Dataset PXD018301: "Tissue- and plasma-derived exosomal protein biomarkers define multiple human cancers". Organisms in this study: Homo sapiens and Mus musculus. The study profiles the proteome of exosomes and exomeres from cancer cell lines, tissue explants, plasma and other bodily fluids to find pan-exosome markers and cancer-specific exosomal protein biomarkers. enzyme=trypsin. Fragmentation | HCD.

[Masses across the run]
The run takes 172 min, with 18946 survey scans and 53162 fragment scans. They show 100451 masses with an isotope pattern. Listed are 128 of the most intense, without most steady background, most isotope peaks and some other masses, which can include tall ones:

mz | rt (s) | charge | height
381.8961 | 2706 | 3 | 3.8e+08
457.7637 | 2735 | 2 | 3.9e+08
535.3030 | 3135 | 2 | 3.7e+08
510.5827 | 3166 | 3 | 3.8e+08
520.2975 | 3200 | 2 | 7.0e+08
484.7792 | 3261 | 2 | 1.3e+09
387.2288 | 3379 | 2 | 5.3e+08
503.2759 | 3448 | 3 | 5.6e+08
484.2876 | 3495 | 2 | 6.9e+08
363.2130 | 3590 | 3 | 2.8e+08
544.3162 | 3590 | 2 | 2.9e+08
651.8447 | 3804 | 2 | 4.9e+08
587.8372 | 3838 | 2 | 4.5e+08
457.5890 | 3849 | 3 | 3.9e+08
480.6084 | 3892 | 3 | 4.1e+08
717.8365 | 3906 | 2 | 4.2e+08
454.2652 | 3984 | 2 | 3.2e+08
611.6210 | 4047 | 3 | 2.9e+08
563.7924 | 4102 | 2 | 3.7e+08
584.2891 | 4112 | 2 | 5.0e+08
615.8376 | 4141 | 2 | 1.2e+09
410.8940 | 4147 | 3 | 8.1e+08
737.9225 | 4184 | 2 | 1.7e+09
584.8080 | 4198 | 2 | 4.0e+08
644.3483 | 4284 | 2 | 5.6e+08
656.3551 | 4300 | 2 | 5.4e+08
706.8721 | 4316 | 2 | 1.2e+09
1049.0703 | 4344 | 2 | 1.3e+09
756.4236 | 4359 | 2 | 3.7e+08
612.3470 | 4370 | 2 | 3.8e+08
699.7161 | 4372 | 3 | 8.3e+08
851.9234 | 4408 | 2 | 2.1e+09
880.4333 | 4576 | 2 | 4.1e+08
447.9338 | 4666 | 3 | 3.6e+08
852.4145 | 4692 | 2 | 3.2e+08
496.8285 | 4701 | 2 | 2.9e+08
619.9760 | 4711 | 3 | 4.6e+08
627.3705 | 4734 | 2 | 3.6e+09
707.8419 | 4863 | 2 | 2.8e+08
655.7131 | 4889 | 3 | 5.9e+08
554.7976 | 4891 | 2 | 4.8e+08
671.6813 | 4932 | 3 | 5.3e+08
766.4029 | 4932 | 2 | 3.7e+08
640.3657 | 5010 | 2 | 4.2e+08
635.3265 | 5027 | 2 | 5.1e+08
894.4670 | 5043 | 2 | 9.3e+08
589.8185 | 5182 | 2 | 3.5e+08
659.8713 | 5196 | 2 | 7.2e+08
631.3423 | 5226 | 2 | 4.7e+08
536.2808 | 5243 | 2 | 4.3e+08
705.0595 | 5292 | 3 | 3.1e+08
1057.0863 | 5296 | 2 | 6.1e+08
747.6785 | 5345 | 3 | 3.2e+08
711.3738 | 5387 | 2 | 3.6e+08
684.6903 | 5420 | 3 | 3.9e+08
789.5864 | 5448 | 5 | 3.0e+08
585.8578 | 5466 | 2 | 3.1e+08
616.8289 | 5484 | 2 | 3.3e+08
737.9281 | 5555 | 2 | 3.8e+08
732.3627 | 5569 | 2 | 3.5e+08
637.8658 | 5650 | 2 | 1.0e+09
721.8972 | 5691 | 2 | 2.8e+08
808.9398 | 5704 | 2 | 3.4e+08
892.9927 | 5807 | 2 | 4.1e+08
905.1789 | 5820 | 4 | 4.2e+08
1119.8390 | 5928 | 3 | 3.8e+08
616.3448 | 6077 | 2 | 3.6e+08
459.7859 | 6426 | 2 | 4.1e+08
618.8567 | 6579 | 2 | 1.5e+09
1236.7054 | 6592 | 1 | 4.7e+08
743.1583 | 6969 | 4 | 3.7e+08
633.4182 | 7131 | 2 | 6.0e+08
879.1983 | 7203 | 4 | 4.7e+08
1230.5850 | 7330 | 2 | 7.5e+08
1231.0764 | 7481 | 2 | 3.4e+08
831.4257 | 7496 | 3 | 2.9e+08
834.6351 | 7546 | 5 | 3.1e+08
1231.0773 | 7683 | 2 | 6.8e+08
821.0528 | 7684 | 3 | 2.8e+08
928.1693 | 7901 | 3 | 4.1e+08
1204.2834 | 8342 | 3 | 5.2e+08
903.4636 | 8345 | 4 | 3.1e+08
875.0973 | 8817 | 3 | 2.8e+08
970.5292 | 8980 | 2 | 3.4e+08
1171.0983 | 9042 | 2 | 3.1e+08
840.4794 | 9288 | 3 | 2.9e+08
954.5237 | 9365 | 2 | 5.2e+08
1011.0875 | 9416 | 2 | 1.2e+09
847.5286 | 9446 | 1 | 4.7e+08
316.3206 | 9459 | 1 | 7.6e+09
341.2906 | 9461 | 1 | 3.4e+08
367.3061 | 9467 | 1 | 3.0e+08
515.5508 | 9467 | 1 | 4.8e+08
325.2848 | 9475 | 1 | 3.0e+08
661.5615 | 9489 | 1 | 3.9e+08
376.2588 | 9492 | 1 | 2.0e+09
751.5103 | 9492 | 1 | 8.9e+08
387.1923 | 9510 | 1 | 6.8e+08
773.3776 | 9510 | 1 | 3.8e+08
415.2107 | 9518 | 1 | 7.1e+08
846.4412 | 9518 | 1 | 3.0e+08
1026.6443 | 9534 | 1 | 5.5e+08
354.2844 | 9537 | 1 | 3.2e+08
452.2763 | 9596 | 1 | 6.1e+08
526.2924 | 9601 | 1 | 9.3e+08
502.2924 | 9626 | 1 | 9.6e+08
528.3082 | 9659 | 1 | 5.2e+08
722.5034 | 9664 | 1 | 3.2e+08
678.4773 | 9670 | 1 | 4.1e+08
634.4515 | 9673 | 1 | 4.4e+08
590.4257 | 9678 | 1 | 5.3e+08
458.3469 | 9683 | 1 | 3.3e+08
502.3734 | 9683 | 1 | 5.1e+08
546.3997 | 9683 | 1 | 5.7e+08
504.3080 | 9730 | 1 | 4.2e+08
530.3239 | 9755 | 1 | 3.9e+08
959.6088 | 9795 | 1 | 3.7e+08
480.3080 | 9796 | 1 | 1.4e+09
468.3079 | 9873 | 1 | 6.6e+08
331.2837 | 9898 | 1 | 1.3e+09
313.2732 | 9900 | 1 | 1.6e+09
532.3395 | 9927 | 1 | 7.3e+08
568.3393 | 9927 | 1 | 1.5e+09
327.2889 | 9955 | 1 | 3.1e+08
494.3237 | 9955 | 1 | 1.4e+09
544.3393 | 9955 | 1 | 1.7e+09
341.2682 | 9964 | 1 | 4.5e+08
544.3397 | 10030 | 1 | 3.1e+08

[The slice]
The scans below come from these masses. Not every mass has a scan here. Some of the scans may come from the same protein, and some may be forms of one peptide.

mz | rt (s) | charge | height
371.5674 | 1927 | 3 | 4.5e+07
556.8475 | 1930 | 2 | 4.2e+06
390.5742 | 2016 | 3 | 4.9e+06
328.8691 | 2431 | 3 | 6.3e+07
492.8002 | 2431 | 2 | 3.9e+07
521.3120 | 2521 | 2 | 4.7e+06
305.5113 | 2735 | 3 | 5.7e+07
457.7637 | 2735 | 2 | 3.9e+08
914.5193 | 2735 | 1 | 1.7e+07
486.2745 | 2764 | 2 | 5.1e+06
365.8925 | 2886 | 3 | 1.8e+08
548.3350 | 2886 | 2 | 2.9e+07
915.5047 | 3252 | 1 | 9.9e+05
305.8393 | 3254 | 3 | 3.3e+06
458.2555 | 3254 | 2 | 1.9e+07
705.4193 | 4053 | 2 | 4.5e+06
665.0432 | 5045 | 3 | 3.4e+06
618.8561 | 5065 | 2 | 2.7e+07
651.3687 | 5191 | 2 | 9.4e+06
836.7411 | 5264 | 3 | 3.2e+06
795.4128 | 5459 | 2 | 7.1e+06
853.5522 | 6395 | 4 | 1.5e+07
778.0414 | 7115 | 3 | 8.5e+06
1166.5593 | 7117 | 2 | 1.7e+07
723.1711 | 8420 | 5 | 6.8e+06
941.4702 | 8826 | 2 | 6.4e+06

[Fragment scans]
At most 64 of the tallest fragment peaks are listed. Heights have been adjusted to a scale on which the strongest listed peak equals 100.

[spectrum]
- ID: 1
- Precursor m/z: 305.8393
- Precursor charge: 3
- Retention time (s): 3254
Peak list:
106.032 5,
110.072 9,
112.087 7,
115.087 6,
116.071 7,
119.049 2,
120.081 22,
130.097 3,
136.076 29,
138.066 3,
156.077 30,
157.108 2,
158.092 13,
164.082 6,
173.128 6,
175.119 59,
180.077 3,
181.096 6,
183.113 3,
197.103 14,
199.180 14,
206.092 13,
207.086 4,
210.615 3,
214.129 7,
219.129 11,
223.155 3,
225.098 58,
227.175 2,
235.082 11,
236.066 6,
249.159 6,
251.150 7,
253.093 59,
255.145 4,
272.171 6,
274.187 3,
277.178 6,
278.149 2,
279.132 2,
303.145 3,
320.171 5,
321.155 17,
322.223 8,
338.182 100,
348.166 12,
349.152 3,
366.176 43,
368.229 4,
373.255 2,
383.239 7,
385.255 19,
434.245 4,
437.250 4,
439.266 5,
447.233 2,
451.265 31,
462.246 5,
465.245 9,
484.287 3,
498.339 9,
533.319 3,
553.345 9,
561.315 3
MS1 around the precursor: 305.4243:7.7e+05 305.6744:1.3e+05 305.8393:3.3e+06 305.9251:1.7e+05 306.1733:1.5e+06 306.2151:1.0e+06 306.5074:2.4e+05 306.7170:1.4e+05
Peak identities:
| m/z | ion |
|---|---|
| 110.072 | Imm-H |
| 112.087 | Imm-R-NH3 |
| 136.076 | Imm-Y |
| 157.108 | y1-H2O |
| 158.092 | y1-NH3 |
| 175.119 | y1 |
| 223.155 | internal HL-CO |
| 225.098 | a2 |
| 235.082 | b2-H2O |
| 236.066 | b2-NH3 |
| 251.150 | internal HL |
| 253.093 | b2 |
| 320.171 | y2-H2O |
| 321.155 | y2-NH3 |
| 338.182 | y2 |
| 348.166 | b3-H2O |
| 349.152 | b3-NH3 |
| 366.176 | b3 |
| 437.250 | a4 |
| 447.233 | b4-H2O |
| 451.265 | y3 |
| 465.245 | b4 |
Interpretation: N[+0.9840]HLVLYR
Estimated confidence: 99%
Protein: Gag-Pol polyprotein (A0A240FAT1)

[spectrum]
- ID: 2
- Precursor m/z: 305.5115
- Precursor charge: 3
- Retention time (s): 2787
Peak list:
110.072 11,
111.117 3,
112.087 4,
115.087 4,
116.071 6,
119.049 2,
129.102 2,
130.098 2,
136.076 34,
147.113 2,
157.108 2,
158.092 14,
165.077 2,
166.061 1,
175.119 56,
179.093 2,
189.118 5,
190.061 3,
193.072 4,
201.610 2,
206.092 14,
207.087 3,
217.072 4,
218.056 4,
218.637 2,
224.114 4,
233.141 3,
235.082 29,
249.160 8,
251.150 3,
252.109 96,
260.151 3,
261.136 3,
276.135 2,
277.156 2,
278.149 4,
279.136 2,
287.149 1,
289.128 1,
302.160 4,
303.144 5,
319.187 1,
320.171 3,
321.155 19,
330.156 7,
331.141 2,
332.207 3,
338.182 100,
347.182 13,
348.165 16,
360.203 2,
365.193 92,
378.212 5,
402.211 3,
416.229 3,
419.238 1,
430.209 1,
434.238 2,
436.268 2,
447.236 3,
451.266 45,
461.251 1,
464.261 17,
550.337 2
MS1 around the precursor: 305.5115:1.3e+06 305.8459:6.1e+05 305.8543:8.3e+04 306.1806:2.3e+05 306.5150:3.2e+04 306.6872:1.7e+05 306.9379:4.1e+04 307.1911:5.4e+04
Relative to scan 1, this peptide measures about 0.98 Da lighter. The peaks in common include scan 1's y1, y2 and y3. Moved by the same mass: scan 1's b2 to 252.109, b3 to 365.193, b4 to 464.261.
Peak identities:
| m/z | ion |
|---|---|
| 110.072 | Imm-H |
| 112.087 | Imm-R-NH3 |
| 136.076 | Imm-Y |
| 157.108 | y1-H2O |
| 158.092 | y1-NH3 |
| 175.119 | y1 |
| 224.114 | a2 |
| 235.082 | b2-NH3 |
| 249.160 | internal LY-CO |
| 251.150 | internal HL |
| 252.109 | b2 |
| 277.156 | internal LY |
| 320.171 | y2-H2O |
| 321.155 | y2-NH3 |
| 338.182 | y2 |
| 347.182 | b3-H2O |
| 348.165 | b3-NH3 |
| 365.193 | b3 |
| 434.238 | y3-NH3 |
| 436.268 | a4 |
| 447.236 | b4-NH3 |
| 451.266 | y3 |
| 464.261 | b4 |
| 550.337 | y4 |
Interpretation: NHLVLYR
Estimated confidence: 99%
Protein: Gag-Pol polyprotein (A0A240FAT1)

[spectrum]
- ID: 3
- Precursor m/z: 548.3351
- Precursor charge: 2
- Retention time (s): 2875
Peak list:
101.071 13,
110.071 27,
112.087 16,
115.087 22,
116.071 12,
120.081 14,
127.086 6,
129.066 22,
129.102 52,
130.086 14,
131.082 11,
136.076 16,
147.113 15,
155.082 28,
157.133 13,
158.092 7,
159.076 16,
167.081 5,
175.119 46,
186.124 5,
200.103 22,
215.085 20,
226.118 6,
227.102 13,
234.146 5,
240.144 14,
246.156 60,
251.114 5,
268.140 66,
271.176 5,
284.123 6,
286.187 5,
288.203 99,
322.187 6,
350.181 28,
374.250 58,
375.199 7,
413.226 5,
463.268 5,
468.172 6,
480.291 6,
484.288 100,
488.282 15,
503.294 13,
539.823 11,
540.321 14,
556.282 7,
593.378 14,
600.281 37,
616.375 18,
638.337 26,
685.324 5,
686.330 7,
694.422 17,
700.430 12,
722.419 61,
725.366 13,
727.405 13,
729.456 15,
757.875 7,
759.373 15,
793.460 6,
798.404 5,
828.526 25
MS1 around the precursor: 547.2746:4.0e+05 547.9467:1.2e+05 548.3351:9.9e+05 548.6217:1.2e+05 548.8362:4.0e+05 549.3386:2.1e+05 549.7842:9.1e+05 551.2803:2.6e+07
Peak identities:
| m/z | ion |
|---|---|
| 101.071 | Imm-Q |
| 112.087 | Imm-R-NH3 |
| 129.102 | y1-H2O |
| 130.086 | y1-NH3 |
| 147.113 | y1 |
| 240.144 | a2 |
| 251.114 | b2-NH3 |
| 268.140 | b2 |
| 286.187 | y2-NH3 |
| 350.181 | b3-NH3 |
| 374.250 | y3 |
| 463.268 | b4-NH3 |
| 480.291 | b4 |
| 503.294 | y4 |
| 539.823 | precursor-NH3++ |
| 540.321 | precursor-NH3++ isotope |
| 593.378 | b5 |
| 616.375 | y5 |
| 694.422 | a6 |
| 722.419 | b6 |
| 729.456 | y6 |
| 793.460 | b7 |
| 828.526 | y7 |
Interpretation: [-17.0265]-QRVLLEARK
Estimated confidence: 99%
Protein: Gag-Pol polyprotein (A0A240FAT1)

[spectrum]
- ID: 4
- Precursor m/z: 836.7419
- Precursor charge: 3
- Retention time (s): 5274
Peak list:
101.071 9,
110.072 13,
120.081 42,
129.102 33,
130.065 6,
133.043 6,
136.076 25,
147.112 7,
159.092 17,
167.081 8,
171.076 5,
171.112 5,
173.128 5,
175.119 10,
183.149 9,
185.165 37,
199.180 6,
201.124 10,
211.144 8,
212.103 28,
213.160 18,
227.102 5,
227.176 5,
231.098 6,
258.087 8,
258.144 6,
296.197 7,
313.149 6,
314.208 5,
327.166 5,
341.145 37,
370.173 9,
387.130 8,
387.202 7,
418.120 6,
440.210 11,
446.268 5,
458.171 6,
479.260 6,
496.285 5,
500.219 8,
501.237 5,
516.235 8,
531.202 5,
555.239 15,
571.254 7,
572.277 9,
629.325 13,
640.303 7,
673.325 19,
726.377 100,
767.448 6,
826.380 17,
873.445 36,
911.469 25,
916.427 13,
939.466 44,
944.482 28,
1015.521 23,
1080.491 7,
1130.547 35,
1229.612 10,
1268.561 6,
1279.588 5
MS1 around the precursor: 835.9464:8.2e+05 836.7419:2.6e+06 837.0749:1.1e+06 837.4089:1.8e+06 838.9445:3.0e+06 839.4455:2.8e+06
Peak identities:
| m/z | ion |
|---|---|
| 101.071 | Imm-Q |
| 120.081 | Imm-F |
| 183.149 | internal LP-CO |
| 211.144 | internal LP |
| 212.103 | internal PN |
| 231.098 | y2 |
| 327.166 | internal PTQ |
| 341.145 | internal PNE |
| 370.173 | y3-NH3 |
| 387.202 | y3 |
| 496.285 | internal PLER |
| 500.219 | b5 |
| 516.235 | y4 |
| 555.239 | internal PNEVD |
| 629.325 | y5 |
| 640.303 | b12++ |
| 726.377 | y6 |
| 826.380 | b8 |
| 873.445 | y7 |
| 911.469 | a9 |
| 939.466 | b9 |
| 944.482 | y8 |
| 1015.521 | y9 |
| 1130.547 | y10 |
| 1229.612 | y11 |
| 1279.588 | b12 |
Interpretation: GNDGRPTQLPNEVDAAFPLERPD
Estimated confidence: 99%
Protein: Gag-Pol polyprotein (A0A240FAT1)

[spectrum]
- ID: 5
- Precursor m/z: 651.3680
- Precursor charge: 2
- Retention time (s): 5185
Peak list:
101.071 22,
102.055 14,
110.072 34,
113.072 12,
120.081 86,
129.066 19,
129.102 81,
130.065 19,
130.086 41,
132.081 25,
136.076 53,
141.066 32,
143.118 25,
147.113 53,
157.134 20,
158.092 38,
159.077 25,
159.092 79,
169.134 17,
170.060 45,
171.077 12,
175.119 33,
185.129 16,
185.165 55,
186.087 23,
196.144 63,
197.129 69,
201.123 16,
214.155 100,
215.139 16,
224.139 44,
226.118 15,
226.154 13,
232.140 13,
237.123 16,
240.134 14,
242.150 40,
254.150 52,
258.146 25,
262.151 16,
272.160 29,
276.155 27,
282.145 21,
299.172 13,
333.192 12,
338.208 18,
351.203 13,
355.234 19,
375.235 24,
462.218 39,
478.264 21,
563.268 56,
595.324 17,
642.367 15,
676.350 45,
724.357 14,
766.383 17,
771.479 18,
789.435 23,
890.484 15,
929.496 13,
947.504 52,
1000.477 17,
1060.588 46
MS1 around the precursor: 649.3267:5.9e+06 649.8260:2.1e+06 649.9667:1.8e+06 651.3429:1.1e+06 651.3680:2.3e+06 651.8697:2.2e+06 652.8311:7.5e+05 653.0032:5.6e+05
Peak identities:
| m/z | ion |
|---|---|
| 101.071 | a1 |
| 102.055 | Imm-E |
| 129.102 | y1-H2O |
| 130.086 | y1-NH3 |
| 147.113 | y1 |
| 214.155 | a2 |
| 224.139 | b2-H2O |
| 242.150 | b2 |
| 254.150 | internal LGT-H2O |
| 258.146 | y2-H2O |
| 272.160 | internal LGT |
| 276.155 | y2 |
| 338.208 | b3-NH3 |
| 355.234 | b3 |
| 462.218 | y4 |
| 563.268 | y5 |
| 642.367 | precursor-H2O++ |
| 676.350 | y6 |
| 789.435 | y7 |
| 890.484 | y8 |
| 929.496 | y9-H2O |
| 947.504 | y9 |
| 1060.588 | y10 |
Interpretation: QLLGTLLTGEEK
Estimated confidence: 99%
Protein: Gag-Pol polyprotein (A0A240FAT1)

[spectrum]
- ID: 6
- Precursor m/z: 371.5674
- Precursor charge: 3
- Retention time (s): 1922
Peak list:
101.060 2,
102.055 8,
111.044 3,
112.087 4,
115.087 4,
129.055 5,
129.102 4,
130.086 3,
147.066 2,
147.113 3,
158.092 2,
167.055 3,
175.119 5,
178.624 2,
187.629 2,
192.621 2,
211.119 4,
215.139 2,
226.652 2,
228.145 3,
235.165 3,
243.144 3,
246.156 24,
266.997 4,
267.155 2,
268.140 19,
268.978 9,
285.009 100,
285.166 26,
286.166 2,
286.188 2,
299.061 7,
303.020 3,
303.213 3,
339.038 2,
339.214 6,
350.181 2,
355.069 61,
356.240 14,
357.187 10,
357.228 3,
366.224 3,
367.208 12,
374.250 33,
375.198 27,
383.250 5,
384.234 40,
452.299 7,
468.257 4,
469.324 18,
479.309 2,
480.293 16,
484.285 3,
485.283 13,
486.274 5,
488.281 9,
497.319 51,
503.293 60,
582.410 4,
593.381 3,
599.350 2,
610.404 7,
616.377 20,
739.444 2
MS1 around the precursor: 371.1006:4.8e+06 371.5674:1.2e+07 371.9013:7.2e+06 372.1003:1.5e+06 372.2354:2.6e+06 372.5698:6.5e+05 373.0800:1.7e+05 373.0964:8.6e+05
Compared with scan 3, this peptide measures about 17.02 Da heavier. Recurring here: that scan's y1, y3, y4 and y5. Shifted by that mass: that scan's b2 to 285.166, b4 to 497.319, b5 to 610.404, b6 to 739.444.
Peak identities:
| m/z | ion |
|---|---|
| 102.055 | Imm-E |
| 112.087 | Imm-R-NH3 |
| 129.102 | y1-H2O |
| 130.086 | y1-NH3 |
| 147.113 | y1 |
| 187.629 | y3++ |
| 192.621 | b3++ |
| 228.145 | internal AR |
| 243.144 | y4-H2O++ |
| 267.155 | b2-H2O |
| 268.140 | b2-NH3 |
| 285.166 | b2 |
| 286.188 | y2-NH3 |
| 303.213 | y2 |
| 356.240 | a3 |
| 357.187 | internal EAR |
| 366.224 | b3-H2O |
| 367.208 | b3-NH3 |
| 374.250 | y3 |
| 384.234 | b3 |
| 469.324 | a4 |
| 479.309 | b4-H2O |
| 480.293 | b4-NH3 |
| 485.283 | y4-H2O |
| 497.319 | b4 |
| 503.293 | y4 |
| 582.410 | a5 |
| 593.381 | b5-NH3 |
| 599.350 | y5-NH3 |
| 610.404 | b5 |
| 616.377 | y5 |
| 739.444 | b6 |
Interpretation: QRVLLEARK
Estimated confidence: 99%
Protein: Gag-Pol polyprotein (A0A240FAT1)

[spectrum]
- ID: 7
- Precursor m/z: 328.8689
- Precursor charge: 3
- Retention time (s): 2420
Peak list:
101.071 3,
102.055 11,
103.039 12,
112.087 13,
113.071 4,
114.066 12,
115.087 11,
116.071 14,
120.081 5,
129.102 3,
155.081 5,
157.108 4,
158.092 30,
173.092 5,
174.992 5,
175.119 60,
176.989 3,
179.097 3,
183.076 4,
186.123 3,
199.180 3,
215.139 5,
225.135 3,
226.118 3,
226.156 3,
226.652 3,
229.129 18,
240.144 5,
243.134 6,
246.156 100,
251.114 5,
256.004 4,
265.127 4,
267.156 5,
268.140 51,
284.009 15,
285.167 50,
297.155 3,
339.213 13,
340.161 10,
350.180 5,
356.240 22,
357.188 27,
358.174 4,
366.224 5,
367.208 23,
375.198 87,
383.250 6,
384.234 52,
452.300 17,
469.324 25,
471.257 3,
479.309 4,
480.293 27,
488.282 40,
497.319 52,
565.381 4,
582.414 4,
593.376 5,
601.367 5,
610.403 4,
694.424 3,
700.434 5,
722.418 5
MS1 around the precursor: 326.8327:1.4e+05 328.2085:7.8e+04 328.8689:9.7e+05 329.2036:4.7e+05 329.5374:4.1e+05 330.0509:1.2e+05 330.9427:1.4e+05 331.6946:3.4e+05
Relative to scan 6, the neutral mass is about 128.10 Da lighter. The peaks in common include scan 6's b2, b3, b4 and b5. Moved by the same mass: that scan's y2 to 175.119 (y1 here), y3 to 246.156 (y2 here), y4 to 375.198 (y3 here), y5 to 488.282 (y4 here).
Peak identities:
| m/z | ion |
|---|---|
| 101.071 | a1 |
| 102.055 | Imm-E |
| 112.087 | Imm-R-NH3 |
| 157.108 | y1-H2O |
| 158.092 | y1-NH3 |
| 175.119 | y1 |
| 179.097 | y3-H2O++ |
| 215.139 | internal LE-CO |
| 229.129 | y2-NH3 |
| 243.134 | internal LE |
| 246.156 | y2 |
| 267.156 | b2-H2O |
| 268.140 | b2-NH3 |
| 285.167 | b2 |
| 356.240 | a3 |
| 357.188 | y3-H2O |
| 358.174 | y3-NH3 |
| 366.224 | b3-H2O |
| 367.208 | b3-NH3 |
| 375.198 | y3 |
| 384.234 | b3 |
| 469.324 | a4 |
| 471.257 | y4-NH3 |
| 479.309 | b4-H2O |
| 480.293 | b4-NH3 |
| 488.282 | y4 |
| 497.319 | b4 |
| 593.376 | b5-NH3 |
| 601.367 | y5 |
| 610.403 | b5 |
| 700.434 | y6 |
| 722.418 | b6-NH3 |
Interpretation: QRVLLEAR
Estimated confidence: 99%
Protein: Gag-Pol polyprotein (A0A240FAT1)

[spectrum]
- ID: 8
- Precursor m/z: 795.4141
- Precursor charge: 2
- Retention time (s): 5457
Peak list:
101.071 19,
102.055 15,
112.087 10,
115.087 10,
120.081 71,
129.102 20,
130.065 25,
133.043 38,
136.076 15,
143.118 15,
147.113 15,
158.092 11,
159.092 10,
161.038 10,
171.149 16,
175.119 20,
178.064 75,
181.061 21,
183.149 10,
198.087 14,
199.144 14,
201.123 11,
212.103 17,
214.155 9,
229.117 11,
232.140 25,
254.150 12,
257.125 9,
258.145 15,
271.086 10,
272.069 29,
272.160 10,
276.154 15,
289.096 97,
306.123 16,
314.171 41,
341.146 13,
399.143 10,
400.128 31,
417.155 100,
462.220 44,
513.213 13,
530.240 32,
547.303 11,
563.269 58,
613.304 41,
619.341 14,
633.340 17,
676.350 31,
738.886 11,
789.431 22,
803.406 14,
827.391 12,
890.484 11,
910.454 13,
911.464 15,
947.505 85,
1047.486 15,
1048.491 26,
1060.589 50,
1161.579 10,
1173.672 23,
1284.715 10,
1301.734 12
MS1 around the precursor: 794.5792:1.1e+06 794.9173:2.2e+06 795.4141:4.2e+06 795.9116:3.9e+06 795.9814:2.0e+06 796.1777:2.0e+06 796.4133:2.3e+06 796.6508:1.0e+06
Against scan 5, the neutral mass is about 288.09 Da heavier. Recurring here: that scan's y2, y4, y5, y6, y7, y8, y9 and y10. Moved by the same mass: that scan's b2 to 530.240 (b4 here).
Peak identities:
| m/z | ion |
|---|---|
| 101.071 | Imm-Q |
| 102.055 | Imm-E |
| 129.102 | y1-H2O |
| 133.043 | a1 |
| 147.113 | y1 |
| 254.150 | internal LGT-H2O |
| 257.125 | internal QQ |
| 258.145 | y2-H2O |
| 271.086 | b2-H2O |
| 272.069 | b2-NH3 |
| 272.160 | internal LGT |
| 276.154 | y2 |
| 289.096 | b2 |
| 399.143 | b3-H2O |
| 400.128 | b3-NH3 |
| 417.155 | b3 |
| 462.220 | y4 |
| 513.213 | b4-NH3 |
| 530.240 | b4 |
| 563.269 | y5 |
| 676.350 | y6 |
| 789.431 | y7 |
| 890.484 | y8 |
| 947.505 | y9 |
| 1060.589 | y10 |
| 1173.672 | y11 |
| 1284.715 | y12-NH3 |
| 1301.734 | y12 |
Interpretation: C[+57.0215]QQLLGTLLTGEEK
Estimated confidence: 99%
Protein: Gag-Pol polyprotein (A0A240FAT1)

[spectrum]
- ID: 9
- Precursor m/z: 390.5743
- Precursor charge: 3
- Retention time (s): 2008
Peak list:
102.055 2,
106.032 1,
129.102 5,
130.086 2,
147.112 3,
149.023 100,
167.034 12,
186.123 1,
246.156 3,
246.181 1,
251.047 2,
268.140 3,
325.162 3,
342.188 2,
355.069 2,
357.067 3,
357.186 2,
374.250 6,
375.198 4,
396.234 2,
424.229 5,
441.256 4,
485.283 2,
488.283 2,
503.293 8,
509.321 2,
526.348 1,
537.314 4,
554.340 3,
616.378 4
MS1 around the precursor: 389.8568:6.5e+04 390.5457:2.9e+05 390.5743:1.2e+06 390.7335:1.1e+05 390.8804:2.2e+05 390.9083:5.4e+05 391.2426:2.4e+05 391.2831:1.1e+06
Compared with scan 6, this peptide measures about 57.02 Da heavier. The peaks in common include scan 6's y1, y3, y4 and y5. Moved by the same mass: scan 6's b2 to 342.188, b3 to 441.256, b4 to 554.340.
Peak identities:
| m/z | ion |
|---|---|
| 102.055 | Imm-E |
| 129.102 | y1-H2O |
| 130.086 | y1-NH3 |
| 147.112 | y1 |
| 325.162 | b2-NH3 |
| 342.188 | b2 |
| 357.186 | internal EAR |
| 374.250 | y3 |
| 424.229 | b3-NH3 |
| 441.256 | b3 |
| 485.283 | y4-H2O |
| 503.293 | y4 |
| 526.348 | a4 |
| 537.314 | b4-NH3 |
| 554.340 | b4 |
| 616.378 | y5 |
Interpretation: [+57.0215]-QRVLLEARK
Estimated confidence: 65%
Protein: Gag-Pol polyprotein (A0A240FAT1), if the peptide is right

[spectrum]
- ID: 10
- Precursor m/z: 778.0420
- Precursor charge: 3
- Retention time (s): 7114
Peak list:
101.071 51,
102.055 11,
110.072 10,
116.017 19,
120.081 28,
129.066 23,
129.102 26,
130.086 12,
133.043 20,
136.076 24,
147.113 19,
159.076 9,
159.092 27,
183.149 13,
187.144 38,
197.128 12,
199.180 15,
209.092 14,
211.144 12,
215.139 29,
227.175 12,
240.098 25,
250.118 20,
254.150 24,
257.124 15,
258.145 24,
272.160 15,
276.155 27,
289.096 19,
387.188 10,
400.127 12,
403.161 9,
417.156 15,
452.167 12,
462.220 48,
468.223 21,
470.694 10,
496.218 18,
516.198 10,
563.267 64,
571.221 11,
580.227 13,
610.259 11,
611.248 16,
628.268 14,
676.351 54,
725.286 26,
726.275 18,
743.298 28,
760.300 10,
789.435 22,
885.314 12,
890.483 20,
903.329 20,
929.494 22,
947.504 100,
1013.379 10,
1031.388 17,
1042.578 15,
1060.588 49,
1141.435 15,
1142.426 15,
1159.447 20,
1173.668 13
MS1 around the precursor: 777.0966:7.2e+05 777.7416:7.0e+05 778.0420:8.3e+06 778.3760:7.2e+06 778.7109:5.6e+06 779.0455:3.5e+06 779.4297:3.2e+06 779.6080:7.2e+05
Compared with scan 8, this peptide measures about 742.29 Da heavier. The peaks in common include that scan's y4, y5, y6, y7, y8, y9, y10 and y11. Shifted by that mass: that scan's b2 to 1031.388 (b8 here), b3 to 1159.447 (b9 here).
Peak identities:
| m/z | ion |
|---|---|
| 101.071 | a1 |
| 102.055 | Imm-E |
| 129.102 | y1-H2O |
| 130.086 | y1-NH3 |
| 133.043 | Imm-C(cam) |
| 147.113 | y1 |
| 159.076 | internal GT |
| 159.092 | Imm-W |
| 187.144 | internal TL-CO |
| 197.128 | internal TL-H2O |
| 199.180 | internal LL-CO |
| 209.092 | b2-NH3 |
| 215.139 | internal TL |
| 227.175 | internal LL |
| 254.150 | internal LGT-H2O |
| 257.124 | internal QQ |
| 258.145 | y2-H2O |
| 272.160 | internal LGT |
| 276.155 | y2 |
| 289.096 | internal C[+57.0215]Q |
| 387.188 | y3-H2O |
| 403.161 | internal TWD |
| 417.156 | internal C[+57.0215]QQ |
| 462.220 | y4 |
| 496.218 | b4-NH3 |
| 563.267 | y5 |
| 610.259 | b5-H2O |
| 611.248 | b5-NH3 |
| 628.268 | b5 |
| 676.351 | y6 |
| 725.286 | b6-H2O |
| 726.275 | b6-NH3 |
| 743.298 | b6 |
| 789.435 | y7 |
| 885.314 | b7-H2O |
| 890.483 | y8 |
| 903.329 | b7 |
| 929.494 | y9-H2O |
| 947.504 | y9 |
| 1013.379 | b8-H2O |
| 1031.388 | b8 |
| 1042.578 | y10-H2O |
| 1060.588 | y10 |
| 1141.435 | b9-H2O |
| 1142.426 | b9-NH3 |
| 1159.447 | b9 |
| 1173.668 | y11 |
Interpretation: QPTWDDC[+57.0215]QQLLGTLLTGEEK
Estimated confidence: 99%
Protein: Gag-Pol polyprotein (A0A240FAT1)

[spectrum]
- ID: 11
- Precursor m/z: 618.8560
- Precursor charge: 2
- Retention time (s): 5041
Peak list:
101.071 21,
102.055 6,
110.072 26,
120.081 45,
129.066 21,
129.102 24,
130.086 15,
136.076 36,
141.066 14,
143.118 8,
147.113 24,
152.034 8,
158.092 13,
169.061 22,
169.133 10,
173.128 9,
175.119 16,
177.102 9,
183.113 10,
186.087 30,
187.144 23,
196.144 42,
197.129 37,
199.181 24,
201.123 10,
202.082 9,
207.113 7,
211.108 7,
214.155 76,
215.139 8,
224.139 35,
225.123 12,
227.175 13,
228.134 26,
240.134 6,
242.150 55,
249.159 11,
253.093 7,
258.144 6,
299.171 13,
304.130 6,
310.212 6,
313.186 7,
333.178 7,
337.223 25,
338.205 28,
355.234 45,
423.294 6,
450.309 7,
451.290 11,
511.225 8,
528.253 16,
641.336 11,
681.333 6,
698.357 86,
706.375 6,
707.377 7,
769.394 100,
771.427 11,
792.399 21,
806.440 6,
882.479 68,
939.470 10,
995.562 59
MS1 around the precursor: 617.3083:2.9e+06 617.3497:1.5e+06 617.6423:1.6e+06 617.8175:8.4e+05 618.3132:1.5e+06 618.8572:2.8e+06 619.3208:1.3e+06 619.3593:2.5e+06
Peak identities:
| m/z | ion |
|---|---|
| 101.071 | a1 |
| 129.066 | internal AG |
| 141.066 | internal N[-17.0265]A-CO |
| 158.092 | y1-NH3 |
| 169.061 | internal N[-17.0265]A |
| 175.119 | y1 |
| 199.181 | internal LL-CO |
| 214.155 | a2 |
| 224.139 | b2-H2O |
| 225.123 | b2-NH3 |
| 227.175 | internal LL |
| 242.150 | b2 |
| 299.171 | internal GLQ |
| 337.223 | b3-H2O |
| 338.205 | b3-NH3 |
| 355.234 | b3 |
| 450.309 | b4-H2O |
| 451.290 | b4-NH3 |
| 511.225 | y5-NH3 |
| 528.253 | y5 |
| 641.336 | y6 |
| 681.333 | y7-NH3 |
| 698.357 | y7 |
| 769.394 | y8 |
| 882.479 | y9 |
| 995.562 | y10 |
Interpretation: QLLLAGLQN[-17.0265]AGR
Estimated confidence: 55%
Could also be: QLLLAGLQ[-17.0265]NAGR (15%)
The site of the modification is ambiguous.
Protein: Gag-Pol polyprotein (A0A240FAT1), if the peptide is right

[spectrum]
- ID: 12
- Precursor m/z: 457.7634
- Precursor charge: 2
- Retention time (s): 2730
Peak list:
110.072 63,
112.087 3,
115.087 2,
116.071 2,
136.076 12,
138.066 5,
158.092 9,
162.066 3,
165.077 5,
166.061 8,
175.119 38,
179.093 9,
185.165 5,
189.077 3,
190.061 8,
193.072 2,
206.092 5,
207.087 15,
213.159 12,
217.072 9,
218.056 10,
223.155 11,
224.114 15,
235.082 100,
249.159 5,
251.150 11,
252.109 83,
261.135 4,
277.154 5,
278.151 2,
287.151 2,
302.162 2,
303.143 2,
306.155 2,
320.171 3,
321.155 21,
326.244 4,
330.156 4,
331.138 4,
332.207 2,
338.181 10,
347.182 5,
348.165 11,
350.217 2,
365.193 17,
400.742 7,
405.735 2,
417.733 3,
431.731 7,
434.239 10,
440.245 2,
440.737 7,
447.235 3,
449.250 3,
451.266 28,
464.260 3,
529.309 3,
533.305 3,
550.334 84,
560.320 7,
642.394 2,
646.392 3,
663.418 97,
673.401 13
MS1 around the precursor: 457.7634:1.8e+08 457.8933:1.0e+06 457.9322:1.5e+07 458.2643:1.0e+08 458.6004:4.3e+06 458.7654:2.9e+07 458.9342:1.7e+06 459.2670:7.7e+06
The same neutral mass as scan 2, in a different charge state. Shared peaks include scan 2's b2, b3, b4, y1, y2, y3 and y4.
Peak identities:
| m/z | ion |
|---|---|
| 110.072 | Imm-H |
| 112.087 | Imm-R-NH3 |
| 136.076 | Imm-Y |
| 158.092 | y1-NH3 |
| 175.119 | y1 |
| 185.165 | internal LV-CO |
| 213.159 | internal LV |
| 223.155 | internal HL-CO |
| 224.114 | a2 |
| 235.082 | b2-NH3 |
| 249.159 | internal LY-CO |
| 251.150 | internal HL |
| 252.109 | b2 |
| 277.154 | internal LY |
| 320.171 | y2-H2O |
| 321.155 | y2-NH3 |
| 326.244 | internal LVL |
| 338.181 | y2 |
| 347.182 | b3-H2O |
| 348.165 | b3-NH3 |
| 350.217 | internal HLV |
| 365.193 | b3 |
| 400.742 | y6++ |
| 434.239 | y3-NH3 |
| 447.235 | b4-NH3 |
| 449.250 | precursor-NH3++ |
| 451.266 | y3 |
| 464.260 | b4 |
| 533.305 | y4-NH3 |
| 550.334 | y4 |
| 560.320 | b5-NH3 |
| 646.392 | y5-NH3 |
| 663.418 | y5 |
Interpretation: NHLVLYR
Estimated confidence: 99%
Protein: Gag-Pol polyprotein (A0A240FAT1)

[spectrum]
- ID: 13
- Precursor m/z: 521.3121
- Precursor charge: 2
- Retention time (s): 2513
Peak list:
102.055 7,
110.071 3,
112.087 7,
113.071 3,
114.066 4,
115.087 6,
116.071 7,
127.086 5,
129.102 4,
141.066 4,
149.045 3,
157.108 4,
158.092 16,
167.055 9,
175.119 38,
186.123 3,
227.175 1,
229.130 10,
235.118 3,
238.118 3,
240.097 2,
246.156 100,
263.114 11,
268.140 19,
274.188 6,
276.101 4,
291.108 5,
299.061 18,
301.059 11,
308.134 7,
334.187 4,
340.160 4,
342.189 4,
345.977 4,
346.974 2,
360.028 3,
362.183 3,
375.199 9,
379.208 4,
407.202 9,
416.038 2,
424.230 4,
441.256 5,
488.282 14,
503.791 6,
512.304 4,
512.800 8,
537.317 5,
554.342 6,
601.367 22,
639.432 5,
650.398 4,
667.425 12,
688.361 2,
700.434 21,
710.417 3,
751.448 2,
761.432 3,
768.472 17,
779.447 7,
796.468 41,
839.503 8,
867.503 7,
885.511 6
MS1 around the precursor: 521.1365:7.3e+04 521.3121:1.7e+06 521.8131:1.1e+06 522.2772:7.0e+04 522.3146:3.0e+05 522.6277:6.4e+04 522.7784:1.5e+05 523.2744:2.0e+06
Against scan 7, the neutral mass is about 57.02 Da heavier. Shared peaks include scan 7's y1, y2, y3, y4, y5 and y6. Moved by the same mass: that scan's b2 to 342.189, b3 to 441.256, b4 to 554.342, b5 to 667.425.
Peak identities:
| m/z | ion |
|---|---|
| 102.055 | Imm-E |
| 112.087 | Imm-R-NH3 |
| 157.108 | y1-H2O |
| 158.092 | a1 |
| 175.119 | y1 |
| 227.175 | internal LL |
| 229.130 | y2-NH3 |
| 246.156 | y2 |
| 342.189 | b2 |
| 375.199 | y3 |
| 424.230 | b3-NH3 |
| 441.256 | b3 |
| 488.282 | y4 |
| 512.304 | precursor-H2O++ |
| 512.800 | precursor-NH3++ |
| 537.317 | b4-NH3 |
| 554.342 | b4 |
| 601.367 | y5 |
| 639.432 | a5 |
| 650.398 | b5-NH3 |
| 667.425 | b5 |
| 700.434 | y6 |
| 768.472 | a6 |
| 779.447 | b6-NH3 |
| 796.468 | b6 |
| 839.503 | y7-NH3 |
| 867.503 | b7 |
Interpretation: [+57.0215]-QRVLLEAR
Estimated confidence: 70%
Protein: Gag-Pol polyprotein (A0A240FAT1), if the peptide is right

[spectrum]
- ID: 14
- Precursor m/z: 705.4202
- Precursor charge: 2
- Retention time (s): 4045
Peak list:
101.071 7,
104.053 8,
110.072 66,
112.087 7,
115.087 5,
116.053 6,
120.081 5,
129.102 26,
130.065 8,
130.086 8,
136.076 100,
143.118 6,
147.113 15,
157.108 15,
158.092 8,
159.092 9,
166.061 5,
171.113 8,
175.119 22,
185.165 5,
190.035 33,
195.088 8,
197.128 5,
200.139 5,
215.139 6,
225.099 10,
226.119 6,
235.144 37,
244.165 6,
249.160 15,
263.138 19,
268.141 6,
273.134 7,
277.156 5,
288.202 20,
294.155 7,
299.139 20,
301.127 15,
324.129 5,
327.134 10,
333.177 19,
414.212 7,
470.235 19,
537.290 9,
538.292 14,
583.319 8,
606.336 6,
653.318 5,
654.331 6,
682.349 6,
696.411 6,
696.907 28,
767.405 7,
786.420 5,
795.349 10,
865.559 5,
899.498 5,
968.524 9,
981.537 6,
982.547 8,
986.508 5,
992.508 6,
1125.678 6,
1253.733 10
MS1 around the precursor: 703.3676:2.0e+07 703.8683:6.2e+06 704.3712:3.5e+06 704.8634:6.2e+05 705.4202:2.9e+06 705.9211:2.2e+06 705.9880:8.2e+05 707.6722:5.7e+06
Peak identities:
| m/z | ion |
|---|---|
| 101.071 | Imm-Q |
| 112.087 | Imm-R-NH3 |
| 157.108 | y1-H2O |
| 158.092 | y1-NH3 |
| 175.119 | y1 |
| 268.141 | b2-NH3 |
| 696.411 | precursor-H2O++ |
| 696.907 | precursor-NH3++ |
| 786.420 | y8 |
| 865.559 | b8 |
| 899.498 | y9 |
| 1125.678 | y11 |
| 1253.733 | y12 |
Interpretation: RQLLLAGLQNAGR
Estimated confidence: 90%
Protein: Gag-Pol polyprotein (A0A240FAT1)

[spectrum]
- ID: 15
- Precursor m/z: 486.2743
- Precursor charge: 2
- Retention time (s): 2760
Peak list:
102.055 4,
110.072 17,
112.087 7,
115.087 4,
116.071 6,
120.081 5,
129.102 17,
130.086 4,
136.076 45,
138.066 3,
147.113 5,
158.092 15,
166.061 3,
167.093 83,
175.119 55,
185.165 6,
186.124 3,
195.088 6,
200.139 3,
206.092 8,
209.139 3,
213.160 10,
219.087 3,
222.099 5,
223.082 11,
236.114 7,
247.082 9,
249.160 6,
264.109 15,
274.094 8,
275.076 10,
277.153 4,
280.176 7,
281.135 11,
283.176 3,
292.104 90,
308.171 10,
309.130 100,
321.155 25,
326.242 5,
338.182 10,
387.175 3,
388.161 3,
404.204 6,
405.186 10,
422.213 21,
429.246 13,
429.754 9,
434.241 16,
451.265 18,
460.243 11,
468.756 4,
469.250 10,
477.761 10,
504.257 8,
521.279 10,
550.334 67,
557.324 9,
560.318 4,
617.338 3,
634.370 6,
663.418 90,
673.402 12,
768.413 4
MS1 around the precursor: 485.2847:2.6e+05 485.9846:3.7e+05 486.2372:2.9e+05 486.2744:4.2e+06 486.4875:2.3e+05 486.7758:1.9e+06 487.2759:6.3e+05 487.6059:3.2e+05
Relative to scan 2, the neutral mass is about 57.02 Da heavier. The peaks in common include that scan's y1, y2, y3 and y4. Moved by the same mass: that scan's b2 to 309.130, b3 to 422.213, b4 to 521.279.
Peak identities:
| m/z | ion |
|---|---|
| 110.072 | Imm-H |
| 112.087 | Imm-R-NH3 |
| 136.076 | Imm-Y |
| 158.092 | y1-NH3 |
| 175.119 | y1 |
| 185.165 | internal LV-CO |
| 213.160 | internal LV |
| 249.160 | internal LY-CO |
| 277.153 | internal LY |
| 280.176 | internal H[+57.0215]L-CO |
| 281.135 | a2 |
| 292.104 | b2-NH3 |
| 308.171 | internal H[+57.0215]L |
| 309.130 | b2 |
| 321.155 | y2-NH3 |
| 326.242 | internal LVL |
| 338.182 | y2 |
| 404.204 | b3-H2O |
| 405.186 | b3-NH3 |
| 422.213 | b3 |
| 434.241 | y3-NH3 |
| 451.265 | y3 |
| 477.761 | precursor-NH3++ |
| 504.257 | b4-NH3 |
| 521.279 | b4 |
| 550.334 | y4 |
| 617.338 | b5-NH3 |
| 634.370 | b5 |
| 663.418 | y5 |
Interpretation: NH[+57.0215]LVLYR
Estimated confidence: 70%
Protein: Gag-Pol polyprotein (A0A240FAT1), if the peptide is right

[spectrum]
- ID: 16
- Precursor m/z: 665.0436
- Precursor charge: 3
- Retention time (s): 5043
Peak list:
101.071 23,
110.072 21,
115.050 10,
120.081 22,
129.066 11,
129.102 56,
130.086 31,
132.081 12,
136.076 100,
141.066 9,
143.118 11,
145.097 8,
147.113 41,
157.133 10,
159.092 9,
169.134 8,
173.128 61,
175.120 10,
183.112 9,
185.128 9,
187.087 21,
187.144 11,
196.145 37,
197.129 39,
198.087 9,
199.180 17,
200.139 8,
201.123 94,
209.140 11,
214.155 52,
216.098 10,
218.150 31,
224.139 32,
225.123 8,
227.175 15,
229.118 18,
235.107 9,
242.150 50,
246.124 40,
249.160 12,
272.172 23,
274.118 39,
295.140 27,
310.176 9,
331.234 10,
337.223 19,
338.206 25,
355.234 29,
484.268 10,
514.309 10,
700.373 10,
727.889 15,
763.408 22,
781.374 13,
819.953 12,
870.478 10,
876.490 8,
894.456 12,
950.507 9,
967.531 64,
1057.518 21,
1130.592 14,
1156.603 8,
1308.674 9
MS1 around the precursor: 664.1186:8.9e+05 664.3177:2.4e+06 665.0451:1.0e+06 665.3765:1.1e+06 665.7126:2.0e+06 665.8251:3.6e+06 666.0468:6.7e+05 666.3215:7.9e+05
Peak identities:
| m/z | ion |
|---|---|
| 101.071 | a1 |
| 129.102 | y1-H2O |
| 130.086 | y1-NH3 |
| 147.113 | y1 |
| 200.139 | y2-H2O |
| 201.123 | y2-NH3 |
| 214.155 | a2 |
| 218.150 | y2 |
| 224.139 | b2-H2O |
| 225.123 | b2-NH3 |
| 242.150 | b2 |
| 331.234 | y3 |
| 337.223 | b3-H2O |
| 338.206 | b3-NH3 |
| 355.234 | b3 |
| 727.889 | y14++ |
| 763.408 | y15++ |
| 819.953 | y16++ |
| 876.490 | y17++ |
| 1156.603 | y11 |
Interpretation: QLLLAGLQNAGRS[+27.9949]PTNLAK
Estimated confidence: 25%
Could also be: QLLLAGLQNAGRSPT[+27.9949]NLAK (10%)
The site of the modification is ambiguous.
Protein: Gag-Pol polyprotein (A0A240FAT1), if the peptide is right

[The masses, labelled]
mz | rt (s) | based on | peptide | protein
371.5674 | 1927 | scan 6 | QRVLLEARK | Gag-Pol polyprotein (A0A240FAT1)
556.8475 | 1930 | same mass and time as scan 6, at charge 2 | QRVLLEARK | Gag-Pol polyprotein (A0A240FAT1)
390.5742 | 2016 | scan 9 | [+57.0215]-QRVLLEARK (uncertain) | Gag-Pol polyprotein (A0A240FAT1), if the peptide is right
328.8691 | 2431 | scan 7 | QRVLLEAR | Gag-Pol polyprotein (A0A240FAT1)
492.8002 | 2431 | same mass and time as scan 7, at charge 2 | QRVLLEAR | Gag-Pol polyprotein (A0A240FAT1)
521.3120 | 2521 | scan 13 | [+57.0215]-QRVLLEAR (uncertain) | Gag-Pol polyprotein (A0A240FAT1), if the peptide is right
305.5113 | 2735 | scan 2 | NHLVLYR | Gag-Pol polyprotein (A0A240FAT1)
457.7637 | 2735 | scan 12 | NHLVLYR | Gag-Pol polyprotein (A0A240FAT1)
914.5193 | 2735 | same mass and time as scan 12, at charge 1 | NHLVLYR | Gag-Pol polyprotein (A0A240FAT1)
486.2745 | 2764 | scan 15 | NH[+57.0215]LVLYR (uncertain) | Gag-Pol polyprotein (A0A240FAT1), if the peptide is right
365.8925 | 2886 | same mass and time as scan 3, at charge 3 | [-17.0265]-QRVLLEARK | Gag-Pol polyprotein (A0A240FAT1)
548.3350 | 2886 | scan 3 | [-17.0265]-QRVLLEARK | Gag-Pol polyprotein (A0A240FAT1)
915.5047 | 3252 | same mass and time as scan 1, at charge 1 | N[+0.9840]HLVLYR | Gag-Pol polyprotein (A0A240FAT1)
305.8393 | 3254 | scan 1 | N[+0.9840]HLVLYR | Gag-Pol polyprotein (A0A240FAT1)
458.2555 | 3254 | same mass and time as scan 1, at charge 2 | N[+0.9840]HLVLYR | Gag-Pol polyprotein (A0A240FAT1)
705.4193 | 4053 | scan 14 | RQLLLAGLQNAGR | Gag-Pol polyprotein (A0A240FAT1)
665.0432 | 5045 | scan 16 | QLLLAGLQNAGRS[+27.9949]PTNLAK (only a guess) | Gag-Pol polyprotein (A0A240FAT1), if the peptide is right
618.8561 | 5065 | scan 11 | QLLLAGLQN[-17.0265]AGR (uncertain) | Gag-Pol polyprotein (A0A240FAT1), if the peptide is right
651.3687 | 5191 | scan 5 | QLLGTLLTGEEK | Gag-Pol polyprotein (A0A240FAT1)
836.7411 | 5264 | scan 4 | GNDGRPTQLPNEVDAAFPLERPD | Gag-Pol polyprotein (A0A240FAT1)
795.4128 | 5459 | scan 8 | C[+57.0215]QQLLGTLLTGEEK | Gag-Pol polyprotein (A0A240FAT1)
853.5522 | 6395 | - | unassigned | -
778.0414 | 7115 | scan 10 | QPTWDDC[+57.0215]QQLLGTLLTGEEK | Gag-Pol polyprotein (A0A240FAT1)
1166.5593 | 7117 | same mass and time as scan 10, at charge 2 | QPTWDDC[+57.0215]QQLLGTLLTGEEK | Gag-Pol polyprotein (A0A240FAT1)
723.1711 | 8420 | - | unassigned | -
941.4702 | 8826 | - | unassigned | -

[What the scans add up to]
- Scans 1, 2, 3, 4, 5, 6, 7, 8, 10, 12 and 14: 8 peptides of Gag-Pol polyprotein (A0A240FAT1). These scans cover residues 263-291, 295-317 and 327-345 of its 1734 residues. Scans 9, 11, 13, 15 and 16 may belong here too.